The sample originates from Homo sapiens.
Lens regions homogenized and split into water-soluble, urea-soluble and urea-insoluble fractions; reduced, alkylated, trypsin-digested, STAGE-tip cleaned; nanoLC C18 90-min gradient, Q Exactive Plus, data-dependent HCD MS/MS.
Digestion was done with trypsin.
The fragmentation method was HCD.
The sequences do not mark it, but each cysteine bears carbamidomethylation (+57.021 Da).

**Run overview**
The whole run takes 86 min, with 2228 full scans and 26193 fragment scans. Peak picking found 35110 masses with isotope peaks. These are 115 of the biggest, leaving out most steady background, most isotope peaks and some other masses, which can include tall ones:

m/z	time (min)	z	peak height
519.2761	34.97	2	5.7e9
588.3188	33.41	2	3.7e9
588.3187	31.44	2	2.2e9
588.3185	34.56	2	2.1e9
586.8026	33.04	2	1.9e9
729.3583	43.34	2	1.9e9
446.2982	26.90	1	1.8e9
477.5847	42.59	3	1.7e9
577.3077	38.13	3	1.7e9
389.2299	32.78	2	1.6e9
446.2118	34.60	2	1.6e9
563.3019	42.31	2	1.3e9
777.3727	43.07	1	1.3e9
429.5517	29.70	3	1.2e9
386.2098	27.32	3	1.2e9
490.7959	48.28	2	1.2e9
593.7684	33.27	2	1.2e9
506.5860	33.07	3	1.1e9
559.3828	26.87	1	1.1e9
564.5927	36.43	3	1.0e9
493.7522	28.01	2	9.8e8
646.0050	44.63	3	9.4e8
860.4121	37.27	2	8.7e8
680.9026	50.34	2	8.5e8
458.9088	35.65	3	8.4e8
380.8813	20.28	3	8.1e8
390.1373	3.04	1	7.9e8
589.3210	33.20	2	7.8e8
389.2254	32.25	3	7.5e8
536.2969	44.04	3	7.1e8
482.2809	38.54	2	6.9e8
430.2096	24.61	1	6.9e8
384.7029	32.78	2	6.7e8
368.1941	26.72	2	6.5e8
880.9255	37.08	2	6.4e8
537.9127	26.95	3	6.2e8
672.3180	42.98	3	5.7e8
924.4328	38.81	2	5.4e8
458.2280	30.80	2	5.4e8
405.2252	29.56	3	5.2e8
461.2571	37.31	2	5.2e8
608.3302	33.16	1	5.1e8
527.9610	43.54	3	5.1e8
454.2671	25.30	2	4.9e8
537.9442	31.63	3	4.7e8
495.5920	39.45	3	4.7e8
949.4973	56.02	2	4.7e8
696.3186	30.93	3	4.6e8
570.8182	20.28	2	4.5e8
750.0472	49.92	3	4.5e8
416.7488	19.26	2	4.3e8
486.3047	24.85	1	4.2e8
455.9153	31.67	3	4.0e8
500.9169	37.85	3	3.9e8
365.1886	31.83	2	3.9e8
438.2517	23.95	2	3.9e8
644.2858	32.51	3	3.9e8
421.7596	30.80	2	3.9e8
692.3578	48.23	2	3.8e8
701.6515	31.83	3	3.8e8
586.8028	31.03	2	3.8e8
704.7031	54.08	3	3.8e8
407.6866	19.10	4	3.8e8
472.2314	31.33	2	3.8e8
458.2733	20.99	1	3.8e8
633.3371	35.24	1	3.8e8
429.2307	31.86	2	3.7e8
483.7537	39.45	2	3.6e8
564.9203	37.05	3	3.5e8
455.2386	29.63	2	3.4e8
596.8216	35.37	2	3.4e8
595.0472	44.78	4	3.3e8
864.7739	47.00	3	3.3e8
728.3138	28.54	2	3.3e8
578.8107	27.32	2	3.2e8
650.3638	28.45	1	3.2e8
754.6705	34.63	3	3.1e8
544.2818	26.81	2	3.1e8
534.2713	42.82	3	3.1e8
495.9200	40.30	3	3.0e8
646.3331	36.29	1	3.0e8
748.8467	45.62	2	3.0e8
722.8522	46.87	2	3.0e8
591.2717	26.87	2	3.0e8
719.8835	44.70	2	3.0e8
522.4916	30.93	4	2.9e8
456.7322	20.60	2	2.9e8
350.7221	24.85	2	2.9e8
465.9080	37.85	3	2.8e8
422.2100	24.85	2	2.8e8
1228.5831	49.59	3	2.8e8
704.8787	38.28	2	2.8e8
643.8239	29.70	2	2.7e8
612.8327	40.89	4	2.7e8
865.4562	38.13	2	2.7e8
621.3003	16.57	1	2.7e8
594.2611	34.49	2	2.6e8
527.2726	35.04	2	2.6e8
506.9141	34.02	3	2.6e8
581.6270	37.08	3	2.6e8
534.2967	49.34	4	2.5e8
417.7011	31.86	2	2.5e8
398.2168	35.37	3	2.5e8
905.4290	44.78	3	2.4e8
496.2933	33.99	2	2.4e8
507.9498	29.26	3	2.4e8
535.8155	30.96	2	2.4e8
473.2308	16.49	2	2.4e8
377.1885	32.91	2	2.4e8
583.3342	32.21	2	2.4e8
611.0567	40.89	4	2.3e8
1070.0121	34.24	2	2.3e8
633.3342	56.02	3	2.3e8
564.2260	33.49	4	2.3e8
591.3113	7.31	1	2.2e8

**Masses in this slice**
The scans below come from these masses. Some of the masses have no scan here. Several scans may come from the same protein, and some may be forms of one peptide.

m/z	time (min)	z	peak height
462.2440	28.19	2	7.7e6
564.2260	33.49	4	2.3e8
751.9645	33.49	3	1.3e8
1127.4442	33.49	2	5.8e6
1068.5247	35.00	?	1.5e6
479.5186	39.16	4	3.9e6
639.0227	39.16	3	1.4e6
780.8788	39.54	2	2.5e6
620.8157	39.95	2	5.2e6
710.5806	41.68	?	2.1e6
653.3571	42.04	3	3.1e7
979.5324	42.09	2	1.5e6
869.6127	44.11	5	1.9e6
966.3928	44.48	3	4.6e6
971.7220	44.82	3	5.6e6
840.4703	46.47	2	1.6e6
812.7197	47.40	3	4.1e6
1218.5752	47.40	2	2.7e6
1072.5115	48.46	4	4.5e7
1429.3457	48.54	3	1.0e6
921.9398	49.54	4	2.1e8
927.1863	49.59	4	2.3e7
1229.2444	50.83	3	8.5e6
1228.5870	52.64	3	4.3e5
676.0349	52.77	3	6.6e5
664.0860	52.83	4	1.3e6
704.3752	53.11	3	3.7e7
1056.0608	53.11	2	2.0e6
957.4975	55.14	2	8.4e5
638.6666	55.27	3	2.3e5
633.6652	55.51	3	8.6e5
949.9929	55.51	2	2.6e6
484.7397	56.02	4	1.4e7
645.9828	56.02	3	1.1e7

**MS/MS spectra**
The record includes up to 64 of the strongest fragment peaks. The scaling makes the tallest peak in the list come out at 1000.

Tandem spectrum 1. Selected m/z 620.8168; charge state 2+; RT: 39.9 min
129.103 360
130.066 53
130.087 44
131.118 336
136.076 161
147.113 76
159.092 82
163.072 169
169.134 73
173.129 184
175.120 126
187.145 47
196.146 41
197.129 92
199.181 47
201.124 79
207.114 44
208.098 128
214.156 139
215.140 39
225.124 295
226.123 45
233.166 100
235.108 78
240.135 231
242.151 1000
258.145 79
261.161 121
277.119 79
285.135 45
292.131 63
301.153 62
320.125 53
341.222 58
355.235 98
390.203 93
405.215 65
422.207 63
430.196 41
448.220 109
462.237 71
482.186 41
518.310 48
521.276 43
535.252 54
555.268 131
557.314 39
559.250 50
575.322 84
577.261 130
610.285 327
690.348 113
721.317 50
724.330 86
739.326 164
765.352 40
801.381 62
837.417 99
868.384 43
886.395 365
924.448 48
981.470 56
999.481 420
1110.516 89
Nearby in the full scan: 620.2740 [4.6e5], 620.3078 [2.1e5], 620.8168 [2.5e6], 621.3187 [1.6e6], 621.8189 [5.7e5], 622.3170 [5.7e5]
Likeliest peptide: IQIFEKGDFSG (0.99)
From: Gamma-crystallin S (CRYGS, P22914)
Annotation:
242.151 → b2
999.481 → y9
886.395 → y8
610.285 → y6
225.124 → b2-NH3
240.135 → internal EK-H2O
163.072 → y2
739.326 → y7
214.156 → a2
555.268 → y10-H2O++
261.161 → internal IF
448.220 → internal KGDF
233.166 → internal IF-CO
355.235 → b3
390.203 → internal IFE
1110.516 → y10-NH3
277.119 → internal FE
258.145 → internal EK
235.108 → internal FS
462.237 → internal FEKG
405.215 → internal FEK
292.131 → y3-H2O
301.153 → internal KGD
981.470 → y9-H2O
320.125 → internal GDF
721.317 → y7-H2O
207.114 → internal FS-CO
868.384 → y8-H2O
482.186 → y5
430.196 → internal EKGD

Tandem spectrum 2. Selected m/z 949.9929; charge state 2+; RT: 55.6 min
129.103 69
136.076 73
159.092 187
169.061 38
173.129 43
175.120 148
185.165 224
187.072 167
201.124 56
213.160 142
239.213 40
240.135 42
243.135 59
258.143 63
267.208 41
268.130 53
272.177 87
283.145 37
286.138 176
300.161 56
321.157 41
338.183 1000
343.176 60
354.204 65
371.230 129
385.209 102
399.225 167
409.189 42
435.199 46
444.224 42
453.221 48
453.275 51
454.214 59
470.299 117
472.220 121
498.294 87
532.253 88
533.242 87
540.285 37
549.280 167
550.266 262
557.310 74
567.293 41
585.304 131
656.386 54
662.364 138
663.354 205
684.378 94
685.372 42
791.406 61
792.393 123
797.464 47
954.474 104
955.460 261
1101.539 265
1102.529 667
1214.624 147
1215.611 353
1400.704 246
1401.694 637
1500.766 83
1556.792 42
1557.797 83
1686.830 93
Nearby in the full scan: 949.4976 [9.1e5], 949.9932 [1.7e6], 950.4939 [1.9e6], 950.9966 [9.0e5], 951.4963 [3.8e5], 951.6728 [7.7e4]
Likeliest peptide: VLEGVWIFYELPN[Deamidated]YR (0.99)
From: Gamma-crystallin S (CRYGS, P22914)
Annotation:
338.183 → y2
1102.529 → y8
1401.694 → y10
1215.611 → y9
550.266 → y4
955.460 → y7
185.165 → a2
663.354 → y5
159.092 → W immonium
187.072 → internal EG
399.225 → b4
175.120 → y1
213.160 → b2
371.230 → a4
792.393 → y6
472.220 → internal EGVW
470.299 → a5
684.378 → b6
1686.830 → y13
532.253 → y4-H2O
533.242 → y4-NH3
498.294 → b5
1557.797 → y12
1500.766 → y11
136.076 → Y immonium
343.176 → internal GVW
243.135 → internal LE
656.386 → a6
797.464 → b7
435.199 → y3-H2O
321.157 → y2-NH3
169.061 → internal EG-H2O

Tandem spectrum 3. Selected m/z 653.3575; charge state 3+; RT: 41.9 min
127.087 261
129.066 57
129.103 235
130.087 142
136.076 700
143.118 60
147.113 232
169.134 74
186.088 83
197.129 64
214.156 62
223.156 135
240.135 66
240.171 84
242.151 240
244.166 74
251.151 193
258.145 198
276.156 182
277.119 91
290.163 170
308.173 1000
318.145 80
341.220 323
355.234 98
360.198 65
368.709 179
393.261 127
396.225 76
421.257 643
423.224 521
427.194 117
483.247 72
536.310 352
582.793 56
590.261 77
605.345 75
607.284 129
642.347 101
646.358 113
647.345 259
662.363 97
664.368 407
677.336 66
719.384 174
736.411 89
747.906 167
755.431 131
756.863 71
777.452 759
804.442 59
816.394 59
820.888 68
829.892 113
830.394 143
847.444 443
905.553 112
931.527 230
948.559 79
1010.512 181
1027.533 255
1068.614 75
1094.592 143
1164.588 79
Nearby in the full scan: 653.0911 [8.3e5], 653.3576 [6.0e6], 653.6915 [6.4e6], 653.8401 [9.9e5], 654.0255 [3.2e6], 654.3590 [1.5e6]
Likeliest peptide: AVHLPSGGQYK[Carbamyl]IQIFEK (0.90)
From: Gamma-crystallin S (CRYGS, P22914)
Annotation:
308.173 → b3
777.452 → y6
136.076 → Y immonium
421.257 → b4
423.224 → y3
847.444 → b9
664.368 → y5
536.310 → y4
242.151 → internal IQ
129.103 → y1-H2O
147.113 → y1
931.527 → y7-NH3
258.145 → y2-H2O
251.151 → internal HL
276.156 → y2
1010.512 → b10
719.384 → b8
290.163 → b3-H2O
1094.592 → y8-NH3
130.087 → y1-NH3
223.156 → internal HL-CO
393.261 → a4
427.194 → internal PSGGQ
646.358 → y5-H2O
355.234 → internal IQI
662.363 → b7
277.119 → internal FE
186.088 → internal GQ
948.559 → y7
1164.588 → b11-NH3
590.261 → internal PSGGQY
605.345 → b6
360.198 → b8++
214.156 → internal IQ-CO
143.118 → a2
582.793 → b11-NH3++

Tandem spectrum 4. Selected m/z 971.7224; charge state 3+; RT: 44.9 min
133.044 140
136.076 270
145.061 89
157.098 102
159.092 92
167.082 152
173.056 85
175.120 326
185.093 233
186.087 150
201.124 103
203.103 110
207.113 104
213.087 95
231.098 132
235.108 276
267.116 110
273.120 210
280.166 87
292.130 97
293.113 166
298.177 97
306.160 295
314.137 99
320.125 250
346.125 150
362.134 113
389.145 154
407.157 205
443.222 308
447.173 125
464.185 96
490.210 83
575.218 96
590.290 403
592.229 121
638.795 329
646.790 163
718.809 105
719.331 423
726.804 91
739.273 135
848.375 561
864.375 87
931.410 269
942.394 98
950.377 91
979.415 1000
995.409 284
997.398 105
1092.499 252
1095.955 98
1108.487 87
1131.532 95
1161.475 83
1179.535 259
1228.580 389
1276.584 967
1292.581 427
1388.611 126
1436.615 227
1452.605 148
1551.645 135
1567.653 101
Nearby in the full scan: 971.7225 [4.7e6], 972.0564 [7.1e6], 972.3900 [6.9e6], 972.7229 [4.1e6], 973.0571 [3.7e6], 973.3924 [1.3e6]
Likeliest peptide: GDFSGQM[Oxidation]YETTEDCPSIMEQ[Deamidated]FHMR (0.98)
From: Gamma-crystallin S (CRYGS, P22914)
Annotation:
979.415 → y7
1276.584 → y10
848.375 → y6
719.331 → y5
590.290 → y4
638.795 → y10++
175.120 → y1
443.222 → y3
306.160 → y2
235.108 → internal FS
136.076 → Y immonium
1179.535 → y9
1092.499 → y8
320.125 → b3
185.093 → internal PS
1436.615 → y11
273.120 → internal SGQ
407.157 → b4
293.113 → internal YE
389.145 → b4-H2O
167.082 → internal PS-H2O
186.087 → internal GQ
346.125 → internal TED
133.044 → C(cam) immonium
1551.645 → y12
739.273 → b7
231.098 → internal ET
447.173 → internal TTED
203.103 → internal TT
718.809 → y11++
207.113 → internal FS-CO
201.124 → internal SI
157.098 → internal PS-CO
292.130 → a3
298.177 → internal PSI
213.087 → internal ET-H2O
145.061 → a2
280.166 → internal PSI-H2O
173.056 → b2
490.210 → y7++
1161.475 → y18++

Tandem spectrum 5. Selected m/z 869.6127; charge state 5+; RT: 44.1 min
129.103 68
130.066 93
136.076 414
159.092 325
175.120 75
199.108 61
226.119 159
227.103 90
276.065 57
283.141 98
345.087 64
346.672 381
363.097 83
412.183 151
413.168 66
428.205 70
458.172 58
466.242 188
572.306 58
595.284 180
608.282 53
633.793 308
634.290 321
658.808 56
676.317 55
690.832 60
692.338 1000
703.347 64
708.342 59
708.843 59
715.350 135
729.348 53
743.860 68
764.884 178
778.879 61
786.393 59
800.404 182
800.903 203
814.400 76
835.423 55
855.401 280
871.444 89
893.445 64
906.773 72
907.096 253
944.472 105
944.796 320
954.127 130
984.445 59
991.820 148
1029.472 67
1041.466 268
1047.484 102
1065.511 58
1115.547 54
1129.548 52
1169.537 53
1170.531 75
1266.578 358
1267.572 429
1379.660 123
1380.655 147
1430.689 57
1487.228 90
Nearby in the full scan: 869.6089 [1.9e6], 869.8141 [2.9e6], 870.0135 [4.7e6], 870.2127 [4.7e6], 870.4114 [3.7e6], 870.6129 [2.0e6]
Likeliest peptide: CNSIK[Acetyl]VEGGTWAVYERPNFAGYM[Oxidation]YILPQGEYPEYQR (0.90)
From: Gamma-crystallin S (CRYGS, P22914)
Annotation:
692.338 → y5
1267.572 → y10 13C
136.076 → Y immonium
346.672 → y5++
1266.578 → y10
159.092 → W immonium
634.290 → y10++ 13C
633.793 → y10++
855.401 → y6
1041.466 → y8
466.242 → y3
595.284 → y4
226.119 → internal PQ
412.183 → internal PQGE
1380.655 → y11 13C
1379.660 → y11
1047.484 → y17++
283.141 → internal PQG
227.103 → internal PE
175.120 → y1
428.205 → y6++
345.087 → b3-NH3
199.108 → internal PE-CO
984.445 → y7
458.172 → b4-NH3

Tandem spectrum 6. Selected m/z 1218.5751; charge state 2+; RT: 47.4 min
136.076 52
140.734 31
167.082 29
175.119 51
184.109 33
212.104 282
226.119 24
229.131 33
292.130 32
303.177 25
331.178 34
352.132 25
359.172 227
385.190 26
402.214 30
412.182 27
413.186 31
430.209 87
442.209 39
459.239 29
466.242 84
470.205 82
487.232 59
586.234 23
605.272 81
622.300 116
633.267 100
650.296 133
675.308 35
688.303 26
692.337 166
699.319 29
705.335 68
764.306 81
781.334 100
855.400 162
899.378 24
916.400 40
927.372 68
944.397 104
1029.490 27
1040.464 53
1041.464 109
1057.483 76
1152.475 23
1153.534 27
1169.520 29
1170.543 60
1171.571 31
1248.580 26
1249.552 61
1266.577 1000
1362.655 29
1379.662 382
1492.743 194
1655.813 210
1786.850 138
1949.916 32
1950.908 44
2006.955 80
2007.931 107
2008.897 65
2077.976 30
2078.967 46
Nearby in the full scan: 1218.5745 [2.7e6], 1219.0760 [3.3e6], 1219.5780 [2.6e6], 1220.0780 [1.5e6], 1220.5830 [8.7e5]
Relative to scan 5, the neutral mass is about 1907.89 Da lighter. Shared peaks include that scan's y1, y3, y5, y6, y8, y10 and y11.
Likeliest peptide: PNFAGYMYILPQGEYPEYQR (0.95)
From: Gamma-crystallin S (CRYGS, P22914)
Annotation:
1266.577 → y10
1379.662 → y11
212.104 → b2
359.172 → b3
1655.813 → y13
1492.743 → y12
692.337 → y5
855.400 → y6
1786.850 → y14
650.296 → b6
622.300 → a6
1041.464 → y8
944.397 → b8
633.267 → b6-NH3
781.334 → b7
430.209 → b4
466.242 → y3
470.205 → b5-NH3
764.306 → b7-NH3
1057.483 → b9
927.372 → b8-NH3
1249.552 → y10-NH3
487.232 → b5
1040.464 → b9-NH3
136.076 → Y immonium
175.119 → y1
2078.967 → y17 13C
1950.908 → y15 13C
916.400 → a8
675.308 → y5-NH3
331.178 → a3
184.109 → a2
1949.916 → y15
292.130 → internal YQ
413.186 → b4-NH3
402.214 → a4
2077.976 → y17
1169.520 → y9
459.239 → a5
412.182 → internal PQGE
1153.534 → b10-NH3
1029.490 → a9
352.132 → internal GYM
303.177 → y2
226.119 → internal PQ

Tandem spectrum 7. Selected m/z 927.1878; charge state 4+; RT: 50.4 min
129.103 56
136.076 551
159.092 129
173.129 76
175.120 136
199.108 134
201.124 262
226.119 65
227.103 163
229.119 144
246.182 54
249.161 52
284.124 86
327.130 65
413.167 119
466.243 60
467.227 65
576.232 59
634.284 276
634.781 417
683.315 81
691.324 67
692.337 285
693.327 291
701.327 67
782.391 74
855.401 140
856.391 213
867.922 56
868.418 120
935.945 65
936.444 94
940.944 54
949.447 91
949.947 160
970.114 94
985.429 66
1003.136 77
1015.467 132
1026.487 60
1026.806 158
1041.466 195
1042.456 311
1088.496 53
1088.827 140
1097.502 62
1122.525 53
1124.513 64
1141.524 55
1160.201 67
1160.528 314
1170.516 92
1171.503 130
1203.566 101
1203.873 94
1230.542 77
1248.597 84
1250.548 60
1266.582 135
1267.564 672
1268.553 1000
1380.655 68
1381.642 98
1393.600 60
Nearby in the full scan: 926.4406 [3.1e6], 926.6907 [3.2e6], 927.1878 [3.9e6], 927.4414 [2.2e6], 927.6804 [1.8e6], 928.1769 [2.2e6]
Likeliest peptide: VEGGTWAVYERPNFAGYMYILPQGEYPEYQR plus a sodium ion in place of a proton (+21.982 Da), site not determined (0.40)
From: Gamma-crystallin S (CRYGS, P22914), if the peptide is right
Annotation:
136.076 → Y immonium
692.337 → y5
201.124 → a2
1041.466 → y17-H2O++
949.947 → b17++ 13C
229.119 → b2
855.401 → y6
175.120 → y1
159.092 → W immonium
949.447 → b17++
1248.597 → b11
683.315 → b7-H2O
782.391 → b8-H2O
701.327 → b7
466.243 → y3
867.922 → b16++
940.944 → b17-NH3++

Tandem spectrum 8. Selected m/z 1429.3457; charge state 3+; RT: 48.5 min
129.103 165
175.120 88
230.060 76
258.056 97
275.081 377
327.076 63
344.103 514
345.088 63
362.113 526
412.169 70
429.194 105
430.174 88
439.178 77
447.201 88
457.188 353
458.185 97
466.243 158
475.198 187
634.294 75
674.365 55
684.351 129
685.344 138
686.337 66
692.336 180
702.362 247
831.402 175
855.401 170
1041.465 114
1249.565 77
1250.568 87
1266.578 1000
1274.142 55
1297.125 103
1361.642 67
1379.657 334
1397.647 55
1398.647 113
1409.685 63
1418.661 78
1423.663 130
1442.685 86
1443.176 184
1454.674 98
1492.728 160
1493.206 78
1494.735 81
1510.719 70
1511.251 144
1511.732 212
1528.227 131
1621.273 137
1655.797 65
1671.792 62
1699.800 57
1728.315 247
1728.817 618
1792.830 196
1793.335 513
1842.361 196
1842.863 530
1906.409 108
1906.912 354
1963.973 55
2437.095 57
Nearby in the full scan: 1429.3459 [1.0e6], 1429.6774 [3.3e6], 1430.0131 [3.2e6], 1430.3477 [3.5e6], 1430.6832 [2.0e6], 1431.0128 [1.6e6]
Against scan 6, this peptide measures about 1849.88 Da heavier. Shared peaks include scan 6's y3, y5, y6, y8, y10, y11, y12 and y13.
Likeliest peptide: CNSIKVEGGTWAVYERPNFAGYMYILPQGEYPEYQR (0.99)
From: Gamma-crystallin S (CRYGS, P22914)
Annotation:
1266.578 → y10
1728.817 → y29++ 13C
1842.863 → y31++ 13C
362.113 → b3
344.103 → b3-H2O
1793.335 → y30++ 13C
275.081 → b2
1906.912 → y32++ 13C
457.188 → b4-H2O
1379.657 → y11
702.362 → b6
1728.315 → y29++
1792.830 → y30++
1842.361 → y31++
475.198 → b4
1443.176 → y23++ 13C
692.336 → y5
831.402 → b7
855.401 → y6
1492.728 → y12
466.243 → y3
1423.663 → precursor-NH3+++
684.351 → b6-H2O
1041.465 → y8
1906.409 → y32++
258.056 → b2-NH3
447.201 → a4
175.120 → y1
1250.568 → y10-NH3 13C
1442.685 → y23++
1249.565 → y10-NH3
1510.719 → b26++
1361.642 → y11-H2O
1655.797 → y13
345.088 → b3-NH3
1699.800 → y28++
1397.647 → b24++
674.365 → a6

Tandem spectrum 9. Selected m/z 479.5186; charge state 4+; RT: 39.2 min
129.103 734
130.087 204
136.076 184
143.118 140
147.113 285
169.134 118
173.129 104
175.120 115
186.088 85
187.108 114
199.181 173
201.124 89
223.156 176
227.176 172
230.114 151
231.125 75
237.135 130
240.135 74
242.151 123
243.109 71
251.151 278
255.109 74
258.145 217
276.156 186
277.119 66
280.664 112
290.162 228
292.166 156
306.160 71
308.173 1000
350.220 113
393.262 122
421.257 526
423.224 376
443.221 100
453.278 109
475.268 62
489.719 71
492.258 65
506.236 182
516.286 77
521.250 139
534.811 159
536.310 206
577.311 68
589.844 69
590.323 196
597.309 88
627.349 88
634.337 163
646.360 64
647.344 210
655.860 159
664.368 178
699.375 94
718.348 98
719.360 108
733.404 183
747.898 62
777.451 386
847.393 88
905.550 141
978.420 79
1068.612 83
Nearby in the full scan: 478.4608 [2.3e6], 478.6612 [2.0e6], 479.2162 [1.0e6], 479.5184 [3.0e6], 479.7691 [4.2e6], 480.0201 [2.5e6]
Relative to scan 3, the neutral mass is about 43.01 Da lighter. Shared peaks include that scan's b3, b4, y1, y2, y3, y4, y5 and y6. Shifted by that mass: scan 3's y7 to 905.550.
Likeliest peptide: AVHLPSGGQYKIQIFEK (0.99)
From: Gamma-crystallin S (CRYGS, P22914)
Annotation:
308.173 → b3
129.103 → y1-H2O
421.257 → b4
777.451 → y6
423.224 → y3
147.113 → y1
251.151 → internal HL
290.162 → b3-H2O
258.145 → y2-H2O
647.344 → y5-NH3
536.310 → y4
130.087 → y1-NH3
590.323 → b16+++
276.156 → y2
136.076 → Y immonium
664.368 → y5
223.156 → internal HL-CO
655.860 → y11++
534.811 → y8++
292.166 → internal YK
905.550 → y7
143.118 → a2
237.135 → internal VH
242.151 → internal IQ
393.262 → a4
350.220 → internal VHL
453.278 → y7++
699.375 → y12++
627.349 → y10++
186.088 → internal GQ
1068.612 → y8
243.109 → internal GGQ
277.119 → internal FE
646.360 → y5-H2O
747.898 → y13++

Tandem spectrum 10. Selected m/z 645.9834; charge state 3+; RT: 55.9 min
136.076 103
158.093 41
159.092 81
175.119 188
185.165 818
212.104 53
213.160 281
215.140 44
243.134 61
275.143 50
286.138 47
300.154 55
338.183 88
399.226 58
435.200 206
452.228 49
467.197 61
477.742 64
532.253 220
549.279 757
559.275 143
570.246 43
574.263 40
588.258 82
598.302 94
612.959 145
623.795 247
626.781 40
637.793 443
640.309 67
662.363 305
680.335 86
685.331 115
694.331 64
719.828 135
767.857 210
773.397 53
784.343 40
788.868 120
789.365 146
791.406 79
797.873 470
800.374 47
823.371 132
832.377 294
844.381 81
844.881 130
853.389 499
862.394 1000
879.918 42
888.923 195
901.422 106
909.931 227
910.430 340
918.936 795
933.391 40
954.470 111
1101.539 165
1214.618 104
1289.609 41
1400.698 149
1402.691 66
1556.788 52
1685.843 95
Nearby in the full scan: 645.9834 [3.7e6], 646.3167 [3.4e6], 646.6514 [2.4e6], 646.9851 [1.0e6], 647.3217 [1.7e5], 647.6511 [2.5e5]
Relative to scan 2, the neutral mass is about 36.96 Da heavier. The peaks in common include that scan's b2, y1 and y2.
Likeliest peptide: VLEGVWIFYELPNYR + a calcium ion in place of two protons (+37.947 Da) (site open) (0.90)
From: Gamma-crystallin S (CRYGS, P22914)
Annotation:
862.394 → y13++
185.165 → a2
918.936 → y14++
549.279 → y4
853.389 → y13-H2O++
910.430 → y14-NH3++
662.363 → y5
213.160 → b2
909.931 → y14-H2O++
532.253 → y4-NH3
435.200 → y3-NH3
175.119 → y1
1101.539 → y8
1400.698 → y10
612.959 → y14+++
954.470 → y7
1214.618 → y9
136.076 → Y immonium
338.183 → y2
159.092 → W immonium
791.406 → y6
640.309 → precursor-NH3+++
477.742 → y7++
243.134 → internal EL
773.397 → y6-H2O
212.104 → internal PN
1556.788 → y12
275.143 → y4++
452.228 → y3
215.140 → internal EL-CO
158.093 → y1-NH3

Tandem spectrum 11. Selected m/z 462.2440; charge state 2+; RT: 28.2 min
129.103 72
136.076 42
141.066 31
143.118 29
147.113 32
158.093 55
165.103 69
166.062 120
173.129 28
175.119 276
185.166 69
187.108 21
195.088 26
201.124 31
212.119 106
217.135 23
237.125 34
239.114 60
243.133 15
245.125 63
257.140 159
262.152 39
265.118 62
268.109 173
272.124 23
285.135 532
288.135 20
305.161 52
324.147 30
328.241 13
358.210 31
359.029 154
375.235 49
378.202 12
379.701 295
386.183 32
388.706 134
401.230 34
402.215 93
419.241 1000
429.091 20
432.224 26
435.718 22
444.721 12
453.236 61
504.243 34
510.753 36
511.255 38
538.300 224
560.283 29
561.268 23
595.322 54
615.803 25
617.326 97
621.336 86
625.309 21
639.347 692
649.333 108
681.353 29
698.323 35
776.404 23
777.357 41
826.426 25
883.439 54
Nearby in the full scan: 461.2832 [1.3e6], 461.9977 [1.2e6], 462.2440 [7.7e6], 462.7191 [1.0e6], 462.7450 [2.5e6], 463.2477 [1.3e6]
Likeliest peptide: FHTYLSR (0.99)
From: Gamma-crystallin S (CRYGS, P22914)
Annotation:
639.347 → y5
285.135 → b2
379.701 → y6-H2O++
175.119 → y1
538.300 → y4
257.140 → a2
388.706 → y6++
621.336 → y5-H2O
245.125 → y2-NH3
265.118 → internal TY
453.236 → precursor-H2O++
239.114 → internal HT
158.093 → y1-NH3
375.235 → y3
136.076 → Y immonium
262.152 → y2
237.125 → internal TY-CO
386.183 → b3
358.210 → y3-NH3
201.124 → internal LS
173.129 → internal LS-CO
776.404 → y6
378.202 → internal TYL

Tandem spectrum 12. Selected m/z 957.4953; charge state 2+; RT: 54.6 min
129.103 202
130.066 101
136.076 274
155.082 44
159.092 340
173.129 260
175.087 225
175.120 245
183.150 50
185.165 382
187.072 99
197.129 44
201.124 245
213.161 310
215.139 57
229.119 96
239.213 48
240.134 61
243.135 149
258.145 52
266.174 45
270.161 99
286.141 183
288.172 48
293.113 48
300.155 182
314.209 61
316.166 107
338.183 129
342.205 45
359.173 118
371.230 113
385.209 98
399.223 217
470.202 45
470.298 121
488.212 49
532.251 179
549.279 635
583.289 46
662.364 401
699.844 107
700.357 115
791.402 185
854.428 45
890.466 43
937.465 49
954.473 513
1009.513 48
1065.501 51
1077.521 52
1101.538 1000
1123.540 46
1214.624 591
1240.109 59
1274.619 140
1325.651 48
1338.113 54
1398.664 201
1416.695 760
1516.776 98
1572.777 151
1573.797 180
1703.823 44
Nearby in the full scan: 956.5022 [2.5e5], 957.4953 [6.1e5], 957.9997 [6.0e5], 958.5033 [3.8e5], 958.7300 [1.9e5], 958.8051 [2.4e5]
Relative to scan 2, this peptide measures about 15.00 Da heavier. The peaks in common include that scan's b2, b4, y1 and y2. Moved by the same mass: that scan's y10 to 1416.695, y12 to 1572.777.
Likeliest peptide: VLEGVW[Oxidation]IFYELPNYR (0.90)
From: Gamma-crystallin S (CRYGS, P22914)
Annotation:
1101.538 → y8
1416.695 → y10
549.279 → y4
1214.624 → y9
954.473 → y7
662.364 → y5
185.165 → a2
159.092 → W immonium
213.161 → b2
136.076 → Y immonium
175.120 → y1
399.223 → b4
791.402 → y6
286.141 → internal EGV
300.155 → internal LEG
532.251 → y4-NH3
1572.777 → y12
243.135 → internal LE
338.183 → y2
359.173 → internal GVW[Oxidation]
371.230 → a4
316.166 → internal W[Oxidation]I
699.844 → y10-H2O++
187.072 → internal EG
314.209 → a3
215.139 → internal LE-CO
488.212 → internal EGVW[Oxidation]
293.113 → internal YE
288.172 → internal W[Oxidation]I-CO
342.205 → b3

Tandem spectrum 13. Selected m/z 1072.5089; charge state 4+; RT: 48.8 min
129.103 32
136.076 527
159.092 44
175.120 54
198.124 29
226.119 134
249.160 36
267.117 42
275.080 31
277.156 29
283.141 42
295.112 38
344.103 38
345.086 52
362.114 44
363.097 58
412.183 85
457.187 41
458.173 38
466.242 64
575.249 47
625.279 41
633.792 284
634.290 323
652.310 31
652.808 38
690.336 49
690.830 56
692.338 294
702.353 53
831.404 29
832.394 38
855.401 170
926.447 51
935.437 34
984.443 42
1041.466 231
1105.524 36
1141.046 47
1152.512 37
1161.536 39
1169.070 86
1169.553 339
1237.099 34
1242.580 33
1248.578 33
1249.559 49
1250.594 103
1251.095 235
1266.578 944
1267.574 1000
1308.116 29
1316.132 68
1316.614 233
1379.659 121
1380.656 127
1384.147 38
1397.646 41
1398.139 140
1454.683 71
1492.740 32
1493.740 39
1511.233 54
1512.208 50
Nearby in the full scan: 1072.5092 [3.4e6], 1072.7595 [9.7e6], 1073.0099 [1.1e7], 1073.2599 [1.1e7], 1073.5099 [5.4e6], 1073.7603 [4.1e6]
Against scan 8, the neutral mass is about 0.99 Da heavier. Shared peaks include that scan's y1, y3, y5, y6, y8, y10, y11 and y12. Moved by the same mass, divided by the ion's charge: that scan's b24++ to 1398.139, b26++ to 1511.233.
Likeliest peptide: CNSIKVEGGTWAVYERPN[Deamidated]FAGYMYILPQGEYPEYQR (0.70)
From: Gamma-crystallin S (CRYGS, P22914), if the peptide is right
Annotation:
1267.574 → y10 13C
1266.578 → y10
136.076 → Y immonium
1169.553 → b21++
634.290 → y10++ 13C
692.338 → y5
633.792 → y10++
1251.095 → b22++
1316.614 → b23++
1041.466 → y8
855.401 → y6
1398.139 → b24++
226.119 → internal PQ
1380.656 → y11 13C
1379.659 → y11
412.183 → internal PQGE
1454.683 → b25++
466.242 → y3
175.120 → y1
1511.233 → b26++
345.086 → b3-NH3
690.336 → y11++
1249.559 → y10-NH3
575.249 → internal PQGEY
1141.046 → b20++
362.114 → b3
159.092 → W immonium
984.443 → y7
283.141 → internal PQG
267.117 → internal YM-CO
457.187 → b4-H2O
625.279 → y10-NH3++
1161.536 → y19-H2O++
1493.740 → y12 13C
458.173 → b4-NH3
344.103 → b3-H2O
295.112 → internal YM
652.808 → b12++ 13C
249.160 → internal YI-CO
1105.524 → b19++
1248.578 → y10-H2O
1242.580 → b22-NH3++
1492.740 → y12
652.310 → b12++
275.080 → b2
277.156 → internal YI
831.404 → b7
198.124 → internal PQ-CO

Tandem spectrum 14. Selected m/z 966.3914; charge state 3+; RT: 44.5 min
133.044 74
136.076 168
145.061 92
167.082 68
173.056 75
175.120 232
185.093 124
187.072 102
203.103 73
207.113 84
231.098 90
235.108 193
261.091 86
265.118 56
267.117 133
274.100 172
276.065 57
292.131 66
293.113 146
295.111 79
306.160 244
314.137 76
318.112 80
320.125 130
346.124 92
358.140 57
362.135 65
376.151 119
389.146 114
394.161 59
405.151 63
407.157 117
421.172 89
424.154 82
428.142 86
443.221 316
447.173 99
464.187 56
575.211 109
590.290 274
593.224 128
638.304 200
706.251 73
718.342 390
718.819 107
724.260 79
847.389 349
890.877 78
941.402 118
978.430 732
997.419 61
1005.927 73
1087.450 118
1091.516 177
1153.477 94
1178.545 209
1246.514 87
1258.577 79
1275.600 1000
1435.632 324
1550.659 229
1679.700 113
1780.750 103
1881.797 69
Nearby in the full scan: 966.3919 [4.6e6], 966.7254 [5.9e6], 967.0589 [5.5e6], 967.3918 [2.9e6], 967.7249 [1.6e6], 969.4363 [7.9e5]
Compared with scan 4, the neutral mass is about 15.99 Da lighter. The peaks in common include that scan's b2, b3, b4, y1, y2, y3 and y4.
Likeliest peptide: GDFSGQ[Deamidated]MYETTEDCPSIMEQFHMR (0.98)
From: Gamma-crystallin S (CRYGS, P22914)
Annotation:
1275.600 → y10
978.430 → y7
718.342 → y5
847.389 → y6
1435.632 → y11
443.221 → y3
590.290 → y4
306.160 → y2
175.120 → y1
1550.659 → y12
1178.545 → y9
638.304 → y10++
235.108 → internal FS
1091.516 → y8
136.076 → Y immonium
293.113 → internal YE
267.117 → internal MY-CO
320.125 → b3
593.224 → b6
185.093 → internal PS
376.151 → internal YET-H2O
941.402 → y15++
1087.450 → y17++
407.157 → b4
389.146 → b4-H2O
1679.700 → y13
575.211 → b6-H2O
1780.750 → y14
187.072 → internal GQ[Deamidated]
447.173 → internal TTED
346.124 → internal TED
145.061 → a2
231.098 → internal ET
421.172 → internal FSGQ[Deamidated]
261.091 → internal Q[Deamidated]M
207.113 → internal FS-CO
424.154 → internal Q[Deamidated]MY
318.112 → internal GQ[Deamidated]M
295.111 → internal MY
724.260 → b7
1258.577 → y10-NH3
890.877 → y14++
173.056 → b2
133.044 → C(cam) immonium
706.251 → b7-H2O
203.103 → internal TT
1005.927 → y16++
1881.797 → y15
167.082 → internal PS-H2O
292.131 → a3
997.419 → y16-NH3++
394.161 → internal YET
276.065 → internal DC
265.118 → internal YE-CO

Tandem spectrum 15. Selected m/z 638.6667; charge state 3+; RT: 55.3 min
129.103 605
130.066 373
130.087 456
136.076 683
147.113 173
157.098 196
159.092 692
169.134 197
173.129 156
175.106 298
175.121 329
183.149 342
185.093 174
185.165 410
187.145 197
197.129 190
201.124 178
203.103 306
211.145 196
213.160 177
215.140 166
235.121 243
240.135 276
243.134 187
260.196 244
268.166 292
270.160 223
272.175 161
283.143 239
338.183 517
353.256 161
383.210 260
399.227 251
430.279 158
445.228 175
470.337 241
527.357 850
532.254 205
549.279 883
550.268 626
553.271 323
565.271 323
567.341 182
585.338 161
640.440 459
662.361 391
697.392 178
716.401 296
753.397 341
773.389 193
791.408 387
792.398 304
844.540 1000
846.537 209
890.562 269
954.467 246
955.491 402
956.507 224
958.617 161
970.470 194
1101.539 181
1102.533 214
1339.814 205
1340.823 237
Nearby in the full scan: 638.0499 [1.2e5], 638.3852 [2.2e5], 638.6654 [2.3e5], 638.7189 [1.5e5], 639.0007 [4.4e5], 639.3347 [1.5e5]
Likeliest peptide: no peptide assigned

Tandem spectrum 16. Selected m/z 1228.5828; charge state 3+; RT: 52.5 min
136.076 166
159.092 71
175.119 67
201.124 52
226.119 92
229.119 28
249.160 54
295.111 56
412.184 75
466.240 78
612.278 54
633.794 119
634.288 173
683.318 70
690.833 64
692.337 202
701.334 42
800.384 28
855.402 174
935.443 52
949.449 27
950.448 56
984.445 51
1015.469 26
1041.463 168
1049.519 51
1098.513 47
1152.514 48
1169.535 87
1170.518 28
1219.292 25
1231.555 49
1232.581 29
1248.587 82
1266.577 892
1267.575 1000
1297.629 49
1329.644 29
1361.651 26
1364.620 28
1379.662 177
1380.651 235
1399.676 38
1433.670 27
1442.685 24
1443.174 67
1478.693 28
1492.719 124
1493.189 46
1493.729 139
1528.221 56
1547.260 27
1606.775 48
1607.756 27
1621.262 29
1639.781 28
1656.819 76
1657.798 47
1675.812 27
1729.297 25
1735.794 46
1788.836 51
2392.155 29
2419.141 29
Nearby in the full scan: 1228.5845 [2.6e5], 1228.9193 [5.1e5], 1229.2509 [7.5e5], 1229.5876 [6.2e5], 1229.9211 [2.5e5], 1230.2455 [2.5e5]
Relative to scan 8, this peptide measures about 602.29 Da lighter. Recurring here: scan 8's y1, y3, y5, y6, y8, y10, y11 and y23++. Shifted by that mass: scan 8's b7 to 229.119 (b2 here).
Likeliest peptide: VEGGTWAVYERPNFAGYMYILPQGEYPEYQR (0.99)
From: Gamma-crystallin S (CRYGS, P22914)
Annotation:
1267.575 → y10 13C
1266.577 → y10
692.337 → y5
1379.662 → y11
855.402 → y6
1041.463 → y8
136.076 → Y immonium
633.794 → y10++
226.119 → internal PQ
1169.535 → y9
1248.587 → b11
466.240 → y3
412.184 → internal PQGE
159.092 → W immonium
683.318 → b7-H2O
175.119 → y1
295.111 → internal YM
612.278 → b6-H2O
201.124 → a2
984.445 → y7
1606.775 → b14
1152.514 → y9-NH3
701.334 → b7
2419.141 → y20-NH3
229.119 → b2
800.384 → b8
1433.670 → y23-H2O++
949.449 → b17++
1361.651 → y11-H2O
1442.685 → y23++

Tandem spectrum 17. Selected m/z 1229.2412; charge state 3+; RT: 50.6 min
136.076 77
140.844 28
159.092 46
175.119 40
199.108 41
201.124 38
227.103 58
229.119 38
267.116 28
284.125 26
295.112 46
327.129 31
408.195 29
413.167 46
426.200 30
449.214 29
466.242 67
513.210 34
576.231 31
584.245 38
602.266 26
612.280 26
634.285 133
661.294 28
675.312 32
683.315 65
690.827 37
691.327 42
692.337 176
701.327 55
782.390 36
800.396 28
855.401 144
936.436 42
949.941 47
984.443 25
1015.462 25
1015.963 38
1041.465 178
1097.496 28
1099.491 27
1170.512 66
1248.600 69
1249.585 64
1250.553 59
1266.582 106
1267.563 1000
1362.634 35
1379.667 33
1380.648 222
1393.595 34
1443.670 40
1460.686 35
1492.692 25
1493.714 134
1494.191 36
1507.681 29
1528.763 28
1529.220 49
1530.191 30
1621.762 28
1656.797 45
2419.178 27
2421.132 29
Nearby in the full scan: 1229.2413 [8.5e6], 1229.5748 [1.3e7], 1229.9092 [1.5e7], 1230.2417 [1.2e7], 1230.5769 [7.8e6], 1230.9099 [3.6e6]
Compared with scan 16, this peptide measures about 1.98 Da heavier. The peaks in common include that scan's b8, b11, y1, y3, y5, y6, y7 and y8. Shifted by that mass, divided by the ion's charge: that scan's y23++ to 1443.670.
Likeliest peptide: VEGGTWAVYERPN[Deamidated]FAGYMYILPQ[Deamidated]GEYPEYQR (0.75) or VEGGTWAVYER[Deamidated]PNFAGYMYILPQ[Deamidated]GEYPEYQR (0.20)
Too few site-determining ions to place the modification firmly.
From: Gamma-crystallin S (CRYGS, P22914)
Annotation, taking the likeliest candidate:
1267.563 → y10
1380.648 → y11
1041.465 → y8
692.337 → y5
855.401 → y6
634.285 → y10++
136.076 → Y immonium
1248.600 → b11
466.242 → y3
1170.512 → y9
683.315 → b7-H2O
227.103 → internal PQ[Deamidated]
701.327 → b7
949.941 → b17++
295.112 → internal YM
413.167 → internal PQ[Deamidated]GE
159.092 → W immonium
1656.797 → y13
691.327 → y11++ 13C
199.108 → internal PQ[Deamidated]-CO
1443.670 → y23++
175.119 → y1
1015.963 → b18++ 13C
201.124 → a2
229.119 → b2
690.827 → y11++
782.390 → b8-H2O
1460.686 → b13
1362.634 → y11-H2O
675.312 → y5-NH3
576.231 → internal PQ[Deamidated]GEY
426.200 → b5-H2O
408.195 → internal MYI
449.214 → y3-NH3
800.396 → b8
1621.762 → y26++
267.116 → internal YM-CO
612.280 → b6-H2O
284.125 → internal PQ[Deamidated]G
984.443 → y7
1015.462 → b18++

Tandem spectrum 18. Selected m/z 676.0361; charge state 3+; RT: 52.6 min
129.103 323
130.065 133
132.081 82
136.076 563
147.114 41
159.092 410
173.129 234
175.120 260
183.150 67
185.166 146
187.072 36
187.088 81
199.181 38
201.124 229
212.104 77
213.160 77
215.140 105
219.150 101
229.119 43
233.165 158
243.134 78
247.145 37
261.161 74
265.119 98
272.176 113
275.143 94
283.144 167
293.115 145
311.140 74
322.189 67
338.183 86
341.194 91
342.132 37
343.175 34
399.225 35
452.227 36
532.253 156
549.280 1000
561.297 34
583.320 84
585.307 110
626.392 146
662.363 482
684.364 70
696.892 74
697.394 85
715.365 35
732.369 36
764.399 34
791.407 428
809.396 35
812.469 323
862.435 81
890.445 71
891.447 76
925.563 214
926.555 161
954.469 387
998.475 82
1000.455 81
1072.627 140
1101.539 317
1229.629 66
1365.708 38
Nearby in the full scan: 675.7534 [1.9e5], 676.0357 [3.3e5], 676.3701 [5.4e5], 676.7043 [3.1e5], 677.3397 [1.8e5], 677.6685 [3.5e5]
Against scan 10, this peptide measures about 90.16 Da heavier. The peaks in common include scan 10's y2, y3, y4, y4++, y5, y6, y7 and y8.
Likeliest peptide: KVLEGVWIFYELPNYR (0.99)
From: Gamma-crystallin S (CRYGS, P22914)
Annotation:
549.280 → y4
136.076 → Y immonium
662.363 → y5
791.407 → y6
159.092 → W immonium
954.469 → y7
812.469 → b7
1101.539 → y8
175.120 → y1
283.144 → internal FY-CO
233.165 → internal IF-CO
532.253 → y4-NH3
626.392 → b6
185.166 → internal VL-CO
293.115 → internal YE
1072.627 → b9
215.140 → internal LE-CO
265.119 → internal YE-CO
275.143 → y4++
338.183 → y2
243.134 → internal LE
212.104 → internal PN
213.160 → internal VL
891.447 → y14-NH3++
311.140 → internal FY
261.161 → internal IF
452.227 → y3
187.072 → internal EG
399.225 → internal VLEG
343.175 → internal GVW

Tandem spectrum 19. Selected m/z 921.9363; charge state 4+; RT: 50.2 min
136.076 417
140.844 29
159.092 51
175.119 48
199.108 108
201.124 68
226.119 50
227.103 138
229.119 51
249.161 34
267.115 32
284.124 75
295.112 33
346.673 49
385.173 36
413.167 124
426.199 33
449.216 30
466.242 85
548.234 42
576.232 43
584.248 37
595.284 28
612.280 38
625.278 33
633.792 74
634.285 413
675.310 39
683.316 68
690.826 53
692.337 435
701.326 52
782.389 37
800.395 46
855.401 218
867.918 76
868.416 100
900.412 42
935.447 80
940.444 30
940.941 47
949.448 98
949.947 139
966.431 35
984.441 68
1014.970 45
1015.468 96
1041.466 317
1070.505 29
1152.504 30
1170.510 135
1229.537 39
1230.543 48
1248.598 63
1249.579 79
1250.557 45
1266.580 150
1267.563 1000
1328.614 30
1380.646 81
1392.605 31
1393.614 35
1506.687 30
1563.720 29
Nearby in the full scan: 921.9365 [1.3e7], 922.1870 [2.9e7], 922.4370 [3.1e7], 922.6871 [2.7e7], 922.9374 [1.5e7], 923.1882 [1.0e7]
Against scan 16, the neutral mass is about 0.99 Da heavier. Recurring here: scan 16's b11, b17++, y1, y3, y5, y6, y7 and y8. Shifted by that mass, divided by the ion's charge: scan 16's y9 to 1170.510, y10 to 1267.563, y10++ to 634.285, y11 to 1380.646.
Likeliest peptide: VEGGTWAVYERPNFAGYMYILPQ[Deamidated]GEYPEYQR (0.90)
From: Gamma-crystallin S (CRYGS, P22914)
Annotation:
1267.563 → y10
692.337 → y5
136.076 → Y immonium
634.285 → y10++
1041.466 → y8
855.401 → y6
949.947 → b17++ 13C
227.103 → internal PQ[Deamidated]
1170.510 → y9
413.167 → internal PQ[Deamidated]GE
199.108 → internal PQ[Deamidated]-CO
868.416 → b16++ 13C
949.448 → b17++
1015.468 → b18++ 13C
466.242 → y3
1380.646 → y11
867.918 → b16++
284.124 → internal PQ[Deamidated]G
201.124 → a2
984.441 → y7
683.316 → b7-H2O
1248.598 → b11
690.826 → y11++
701.326 → b7
229.119 → b2
159.092 → W immonium
346.673 → y5++
175.119 → y1
940.941 → b17-NH3++
800.395 → b8
1014.970 → b18++
576.232 → internal PQ[Deamidated]GEY
675.310 → y5-NH3
612.280 → b6-H2O
782.389 → b8-H2O
966.431 → y7-H2O
426.199 → b5-H2O
295.112 → internal YM
625.278 → y10-H2O++
267.115 → internal YM-CO
940.444 → b17-H2O++
449.216 → y3-NH3
1152.504 → y9-H2O
595.284 → y4

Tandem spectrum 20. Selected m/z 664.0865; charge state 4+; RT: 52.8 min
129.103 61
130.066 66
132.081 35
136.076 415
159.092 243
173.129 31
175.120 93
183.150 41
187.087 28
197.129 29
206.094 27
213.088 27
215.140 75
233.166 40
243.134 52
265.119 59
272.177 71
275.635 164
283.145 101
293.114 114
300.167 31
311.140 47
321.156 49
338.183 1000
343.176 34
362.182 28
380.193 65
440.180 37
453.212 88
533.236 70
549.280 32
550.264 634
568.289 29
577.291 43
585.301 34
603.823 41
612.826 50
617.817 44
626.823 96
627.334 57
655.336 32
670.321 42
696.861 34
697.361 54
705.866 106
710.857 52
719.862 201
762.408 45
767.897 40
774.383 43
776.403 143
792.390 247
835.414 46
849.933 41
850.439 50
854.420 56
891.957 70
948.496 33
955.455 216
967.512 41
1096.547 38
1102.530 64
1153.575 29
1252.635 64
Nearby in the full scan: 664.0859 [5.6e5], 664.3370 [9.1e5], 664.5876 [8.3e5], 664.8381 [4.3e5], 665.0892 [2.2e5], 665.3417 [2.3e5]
Against scan 2, the neutral mass is about 754.35 Da heavier. Shared peaks include scan 2's y1, y2, y4, y6, y7 and y8. Moved by the same mass: that scan's b2 to 967.512 (b8 here), b4 to 1153.575 (b10 here), b5 to 1252.635 (b11 here).
Likeliest peptide: EIHSCKVLEGVWIFYELPN[Deamidated]YR (0.99)
From: Gamma-crystallin S (CRYGS, P22914)
Annotation:
338.183 → y2
550.264 → y4
136.076 → Y immonium
792.390 → y6
159.092 → W immonium
955.455 → y7
719.862 → b12++
275.635 → y4++
776.403 → b13++
293.114 → internal YE
283.145 → internal FY-CO
626.823 → b11++
175.120 → y1
453.212 → y3
215.140 → a2
533.236 → y4-NH3
380.193 → b3
1252.635 → b11
1102.530 → y8
265.119 → internal YE-CO
854.420 → b7
710.857 → b12-H2O++
243.134 → b2
850.439 → b14++ 13C
321.156 → y2-NH3
311.140 → internal FY
617.817 → b11-H2O++
577.291 → b10++
774.383 → y6-H2O
849.933 → b14++
967.512 → b8
767.897 → b13-NH3++
1096.547 → b9
440.180 → internal FYE
343.176 → internal GVW
1153.575 → b10
568.289 → b10-H2O++
362.182 → b3-H2O
213.088 → internal PN[Deamidated]

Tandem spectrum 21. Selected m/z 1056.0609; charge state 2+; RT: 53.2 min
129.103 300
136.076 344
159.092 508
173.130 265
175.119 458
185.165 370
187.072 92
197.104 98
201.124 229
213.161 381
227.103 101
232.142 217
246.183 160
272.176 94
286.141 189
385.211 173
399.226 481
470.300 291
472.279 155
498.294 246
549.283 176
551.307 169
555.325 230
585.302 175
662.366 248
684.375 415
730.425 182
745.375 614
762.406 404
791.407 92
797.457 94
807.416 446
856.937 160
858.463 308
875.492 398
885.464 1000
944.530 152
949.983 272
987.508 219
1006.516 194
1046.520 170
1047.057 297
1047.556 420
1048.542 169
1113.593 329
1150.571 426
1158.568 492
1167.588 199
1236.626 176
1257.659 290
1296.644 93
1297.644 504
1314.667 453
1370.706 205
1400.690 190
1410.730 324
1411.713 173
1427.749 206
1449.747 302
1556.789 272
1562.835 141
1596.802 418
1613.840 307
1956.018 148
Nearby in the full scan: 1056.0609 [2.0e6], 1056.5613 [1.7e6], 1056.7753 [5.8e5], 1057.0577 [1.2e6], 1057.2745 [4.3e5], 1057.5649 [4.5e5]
Compared with scan 10, this peptide measures about 175.18 Da heavier. Recurring here: scan 10's b2 and y1. Moved by the same mass, divided by the ion's charge: scan 10's y13++ to 949.983 (y15++ here), y14++ to 1006.516 (y16++ here).
Likeliest peptide: VLEGVWIFYELPNYRGR (0.99)
From: Gamma-crystallin S (CRYGS, P22914)
Annotation:
885.464 → y14++
745.375 → y6-NH3
159.092 → W immonium
1297.644 → y10-NH3
399.226 → b4
175.119 → y1
1314.667 → y10
807.416 → y12++
1150.571 → y9-NH3
1047.556 → precursor-NH3++
1596.802 → y12-NH3
684.375 → b6
762.406 → y6
875.492 → y7
213.161 → b2
185.165 → a2
136.076 → Y immonium
1410.730 → y11-NH3
858.463 → y7-NH3
1613.840 → y12
1047.057 → precursor-H2O++
470.300 → a5
949.983 → y15++
498.294 → b5
987.508 → y8-NH3
232.142 → y2
1427.749 → y11
1167.588 → y9
1006.516 → y16++
286.141 → internal EGV
1236.626 → b10
551.307 → y4
944.530 → b8
797.457 → b7
1296.644 → y10-H2O
187.072 → internal EG

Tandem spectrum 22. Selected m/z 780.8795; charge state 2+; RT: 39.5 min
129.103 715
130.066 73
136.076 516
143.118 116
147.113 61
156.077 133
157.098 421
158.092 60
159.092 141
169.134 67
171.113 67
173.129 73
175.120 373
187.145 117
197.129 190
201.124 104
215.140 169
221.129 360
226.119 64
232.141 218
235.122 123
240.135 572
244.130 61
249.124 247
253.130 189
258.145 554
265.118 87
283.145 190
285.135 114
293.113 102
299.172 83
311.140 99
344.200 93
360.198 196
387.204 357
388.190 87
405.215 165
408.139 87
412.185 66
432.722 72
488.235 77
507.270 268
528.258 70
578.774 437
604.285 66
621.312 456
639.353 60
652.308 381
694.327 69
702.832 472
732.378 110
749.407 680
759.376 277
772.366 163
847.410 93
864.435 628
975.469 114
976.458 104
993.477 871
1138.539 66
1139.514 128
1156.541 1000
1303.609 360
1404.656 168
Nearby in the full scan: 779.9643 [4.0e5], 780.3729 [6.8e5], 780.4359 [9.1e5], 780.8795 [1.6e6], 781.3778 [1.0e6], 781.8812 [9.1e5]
Likeliest peptide: [Carbamyl]-ITFYEDKNFQGR (0.90)
From: Gamma-crystallin S (CRYGS, P22914)
Annotation:
1156.541 → y9
993.477 → y8
129.103 → a1
749.407 → y6
864.435 → y7
240.135 → b2-H2O
258.145 → b2
136.076 → Y immonium
702.832 → y11++
621.312 → y5
578.774 → y9++
157.098 → b1
652.308 → y10++
175.120 → y1
1303.609 → y10
221.129 → internal TF-CO
387.204 → b3-H2O
507.270 → y4
249.124 → internal TF
232.141 → y2
360.198 → y3
283.145 → internal FY-CO
1404.656 → y11
405.215 → b3
772.366 → precursor-NH3++
1139.514 → y9-NH3
975.469 → y8-H2O
732.378 → y6-NH3
976.458 → y8-NH3
293.113 → internal YE
311.140 → internal FY
847.410 → y7-NH3
265.118 → internal YE-CO
408.139 → internal YED
488.235 → y8-H2O++
432.722 → y7++
1138.539 → y9-H2O
412.185 → internal TFY
604.285 → y5-NH3
244.130 → internal DK
158.092 → y1-NH3

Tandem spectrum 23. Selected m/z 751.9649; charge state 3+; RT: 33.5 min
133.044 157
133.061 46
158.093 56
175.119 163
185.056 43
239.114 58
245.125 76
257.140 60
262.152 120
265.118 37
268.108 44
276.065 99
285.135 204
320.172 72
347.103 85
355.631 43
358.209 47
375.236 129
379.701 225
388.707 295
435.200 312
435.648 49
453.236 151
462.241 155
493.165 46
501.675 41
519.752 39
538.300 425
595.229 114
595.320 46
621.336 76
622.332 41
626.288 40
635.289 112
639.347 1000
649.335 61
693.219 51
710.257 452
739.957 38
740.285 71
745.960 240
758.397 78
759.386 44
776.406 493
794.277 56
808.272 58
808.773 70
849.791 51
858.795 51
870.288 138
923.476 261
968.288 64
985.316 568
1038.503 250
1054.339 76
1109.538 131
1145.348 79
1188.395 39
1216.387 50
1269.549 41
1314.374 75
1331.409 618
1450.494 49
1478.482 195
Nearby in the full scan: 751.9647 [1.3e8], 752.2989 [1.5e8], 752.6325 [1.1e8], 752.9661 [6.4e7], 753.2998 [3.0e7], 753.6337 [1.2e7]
Compared with scan 11, the neutral mass is about 1330.40 Da heavier. Recurring here: that scan's y1, y2, y3, y4, y5, y6 and y6++.
Likeliest peptide: RYDCDCDCADFHTYLSR (0.99)
From: Gamma-crystallin S (CRYGS, P22914)
Annotation:
639.347 → y5
1331.409 → b10
985.316 → b7
776.406 → y6
710.257 → b5
538.300 → y4
435.200 → b3
388.707 → y6++
923.476 → y7
1038.503 → y8
745.960 → precursor-H2O+++
379.701 → y6-H2O++
285.135 → internal FH
1478.482 → b11
175.119 → y1
133.044 → C(cam) immonium
462.241 → y7++
453.236 → y7-H2O++
870.288 → b6
1109.538 → y9
375.236 → y3
262.152 → y2
595.229 → b4
635.289 → y10++
276.065 → internal DC
347.103 → internal DCA
1145.348 → b8
758.397 → y6-H2O
621.336 → y5-H2O
245.125 → y2-NH3
1314.374 → b10-NH3
320.172 → b2
808.773 → b12++ 13C
968.288 → b7-NH3
257.140 → internal FH-CO
808.272 → b12++
239.114 → internal HT
158.093 → y1-NH3
849.791 → b13-H2O++
858.795 → b13++
1216.387 → b9
435.648 → b6++
358.209 → y3-NH3
493.165 → b7++
759.386 → y6-NH3
355.631 → b5++
626.288 → y10-H2O++
1188.395 → a9
519.752 → y8++
265.118 → internal TY

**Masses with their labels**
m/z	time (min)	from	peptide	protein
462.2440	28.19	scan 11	FHTYLSR	CRYGS
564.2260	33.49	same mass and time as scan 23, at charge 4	RYDCDCDCADFHTYLSR	CRYGS
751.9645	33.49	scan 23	RYDCDCDCADFHTYLSR	CRYGS
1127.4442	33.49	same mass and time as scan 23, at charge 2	RYDCDCDCADFHTYLSR	CRYGS
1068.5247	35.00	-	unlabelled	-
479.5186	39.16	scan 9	AVHLPSGGQYKIQIFEK	CRYGS
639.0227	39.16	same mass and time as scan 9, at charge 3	AVHLPSGGQYKIQIFEK	CRYGS
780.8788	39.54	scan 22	[Carbamyl]-ITFYEDKNFQGR	CRYGS
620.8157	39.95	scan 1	IQIFEKGDFSG	CRYGS
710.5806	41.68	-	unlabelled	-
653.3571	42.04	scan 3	AVHLPSGGQYK[Carbamyl]IQIFEK	CRYGS
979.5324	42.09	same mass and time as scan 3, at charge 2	AVHLPSGGQYK[Carbamyl]IQIFEK	CRYGS
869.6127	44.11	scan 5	CNSIK[Acetyl]VEGGTWAVYERPNFAGYM[Oxidation]YILPQGEYPEYQR	CRYGS
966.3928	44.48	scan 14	GDFSGQ[Deamidated]MYETTEDCPSIMEQFHMR	CRYGS
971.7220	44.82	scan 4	GDFSGQM[Oxidation]YETTEDCPSIMEQ[Deamidated]FHMR	CRYGS
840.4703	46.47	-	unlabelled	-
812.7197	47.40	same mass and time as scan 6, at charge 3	PNFAGYMYILPQGEYPEYQR	CRYGS
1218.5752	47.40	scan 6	PNFAGYMYILPQGEYPEYQR	CRYGS
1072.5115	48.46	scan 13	CNSIKVEGGTWAVYERPN[Deamidated]FAGYMYILPQGEYPEYQR (uncertain)	CRYGS, if the peptide is right
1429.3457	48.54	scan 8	CNSIKVEGGTWAVYERPNFAGYMYILPQGEYPEYQR	CRYGS
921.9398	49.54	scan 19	VEGGTWAVYERPNFAGYMYILPQ[Deamidated]GEYPEYQR	CRYGS
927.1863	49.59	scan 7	VEGGTWAVYERPNFAGYMYILPQGEYPEYQR, carrying a sodium ion in place of a proton (+21.982 Da) at an undetermined site (only a guess)	CRYGS, if the peptide is right
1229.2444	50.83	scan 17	VEGGTWAVYERPN[Deamidated]FAGYMYILPQ[Deamidated]GEYPEYQR (site uncertain)	CRYGS
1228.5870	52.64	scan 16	VEGGTWAVYERPNFAGYMYILPQGEYPEYQR	CRYGS
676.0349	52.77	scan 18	KVLEGVWIFYELPNYR	CRYGS
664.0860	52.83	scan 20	EIHSCKVLEGVWIFYELPN[Deamidated]YR	CRYGS
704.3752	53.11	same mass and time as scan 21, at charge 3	VLEGVWIFYELPNYRGR	CRYGS
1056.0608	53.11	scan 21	VLEGVWIFYELPNYRGR	CRYGS
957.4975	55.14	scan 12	VLEGVW[Oxidation]IFYELPNYR	CRYGS
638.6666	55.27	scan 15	unlabelled	-
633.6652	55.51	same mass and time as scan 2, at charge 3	VLEGVWIFYELPN[Deamidated]YR	CRYGS
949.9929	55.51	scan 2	VLEGVWIFYELPN[Deamidated]YR	CRYGS
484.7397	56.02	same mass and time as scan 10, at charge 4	VLEGVWIFYELPNYR + a calcium ion in place of two protons (+37.947 Da) (site open)	CRYGS
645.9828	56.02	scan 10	VLEGVWIFYELPNYR + a calcium ion in place of two protons (+37.947 Da) (site open)	CRYGS

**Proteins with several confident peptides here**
- Scans 1, 2, 3, 4, 5, 6, 8, 9, 10, 11, 12, 14, 16, 17, 18, 19, 20, 21, 22 and 23: 13 peptides of Gamma-crystallin S (CRYGS, P22914). These scans cover residues 8-72 and 85-148 of its 178 residues. Scans 7 and 13 may belong here too.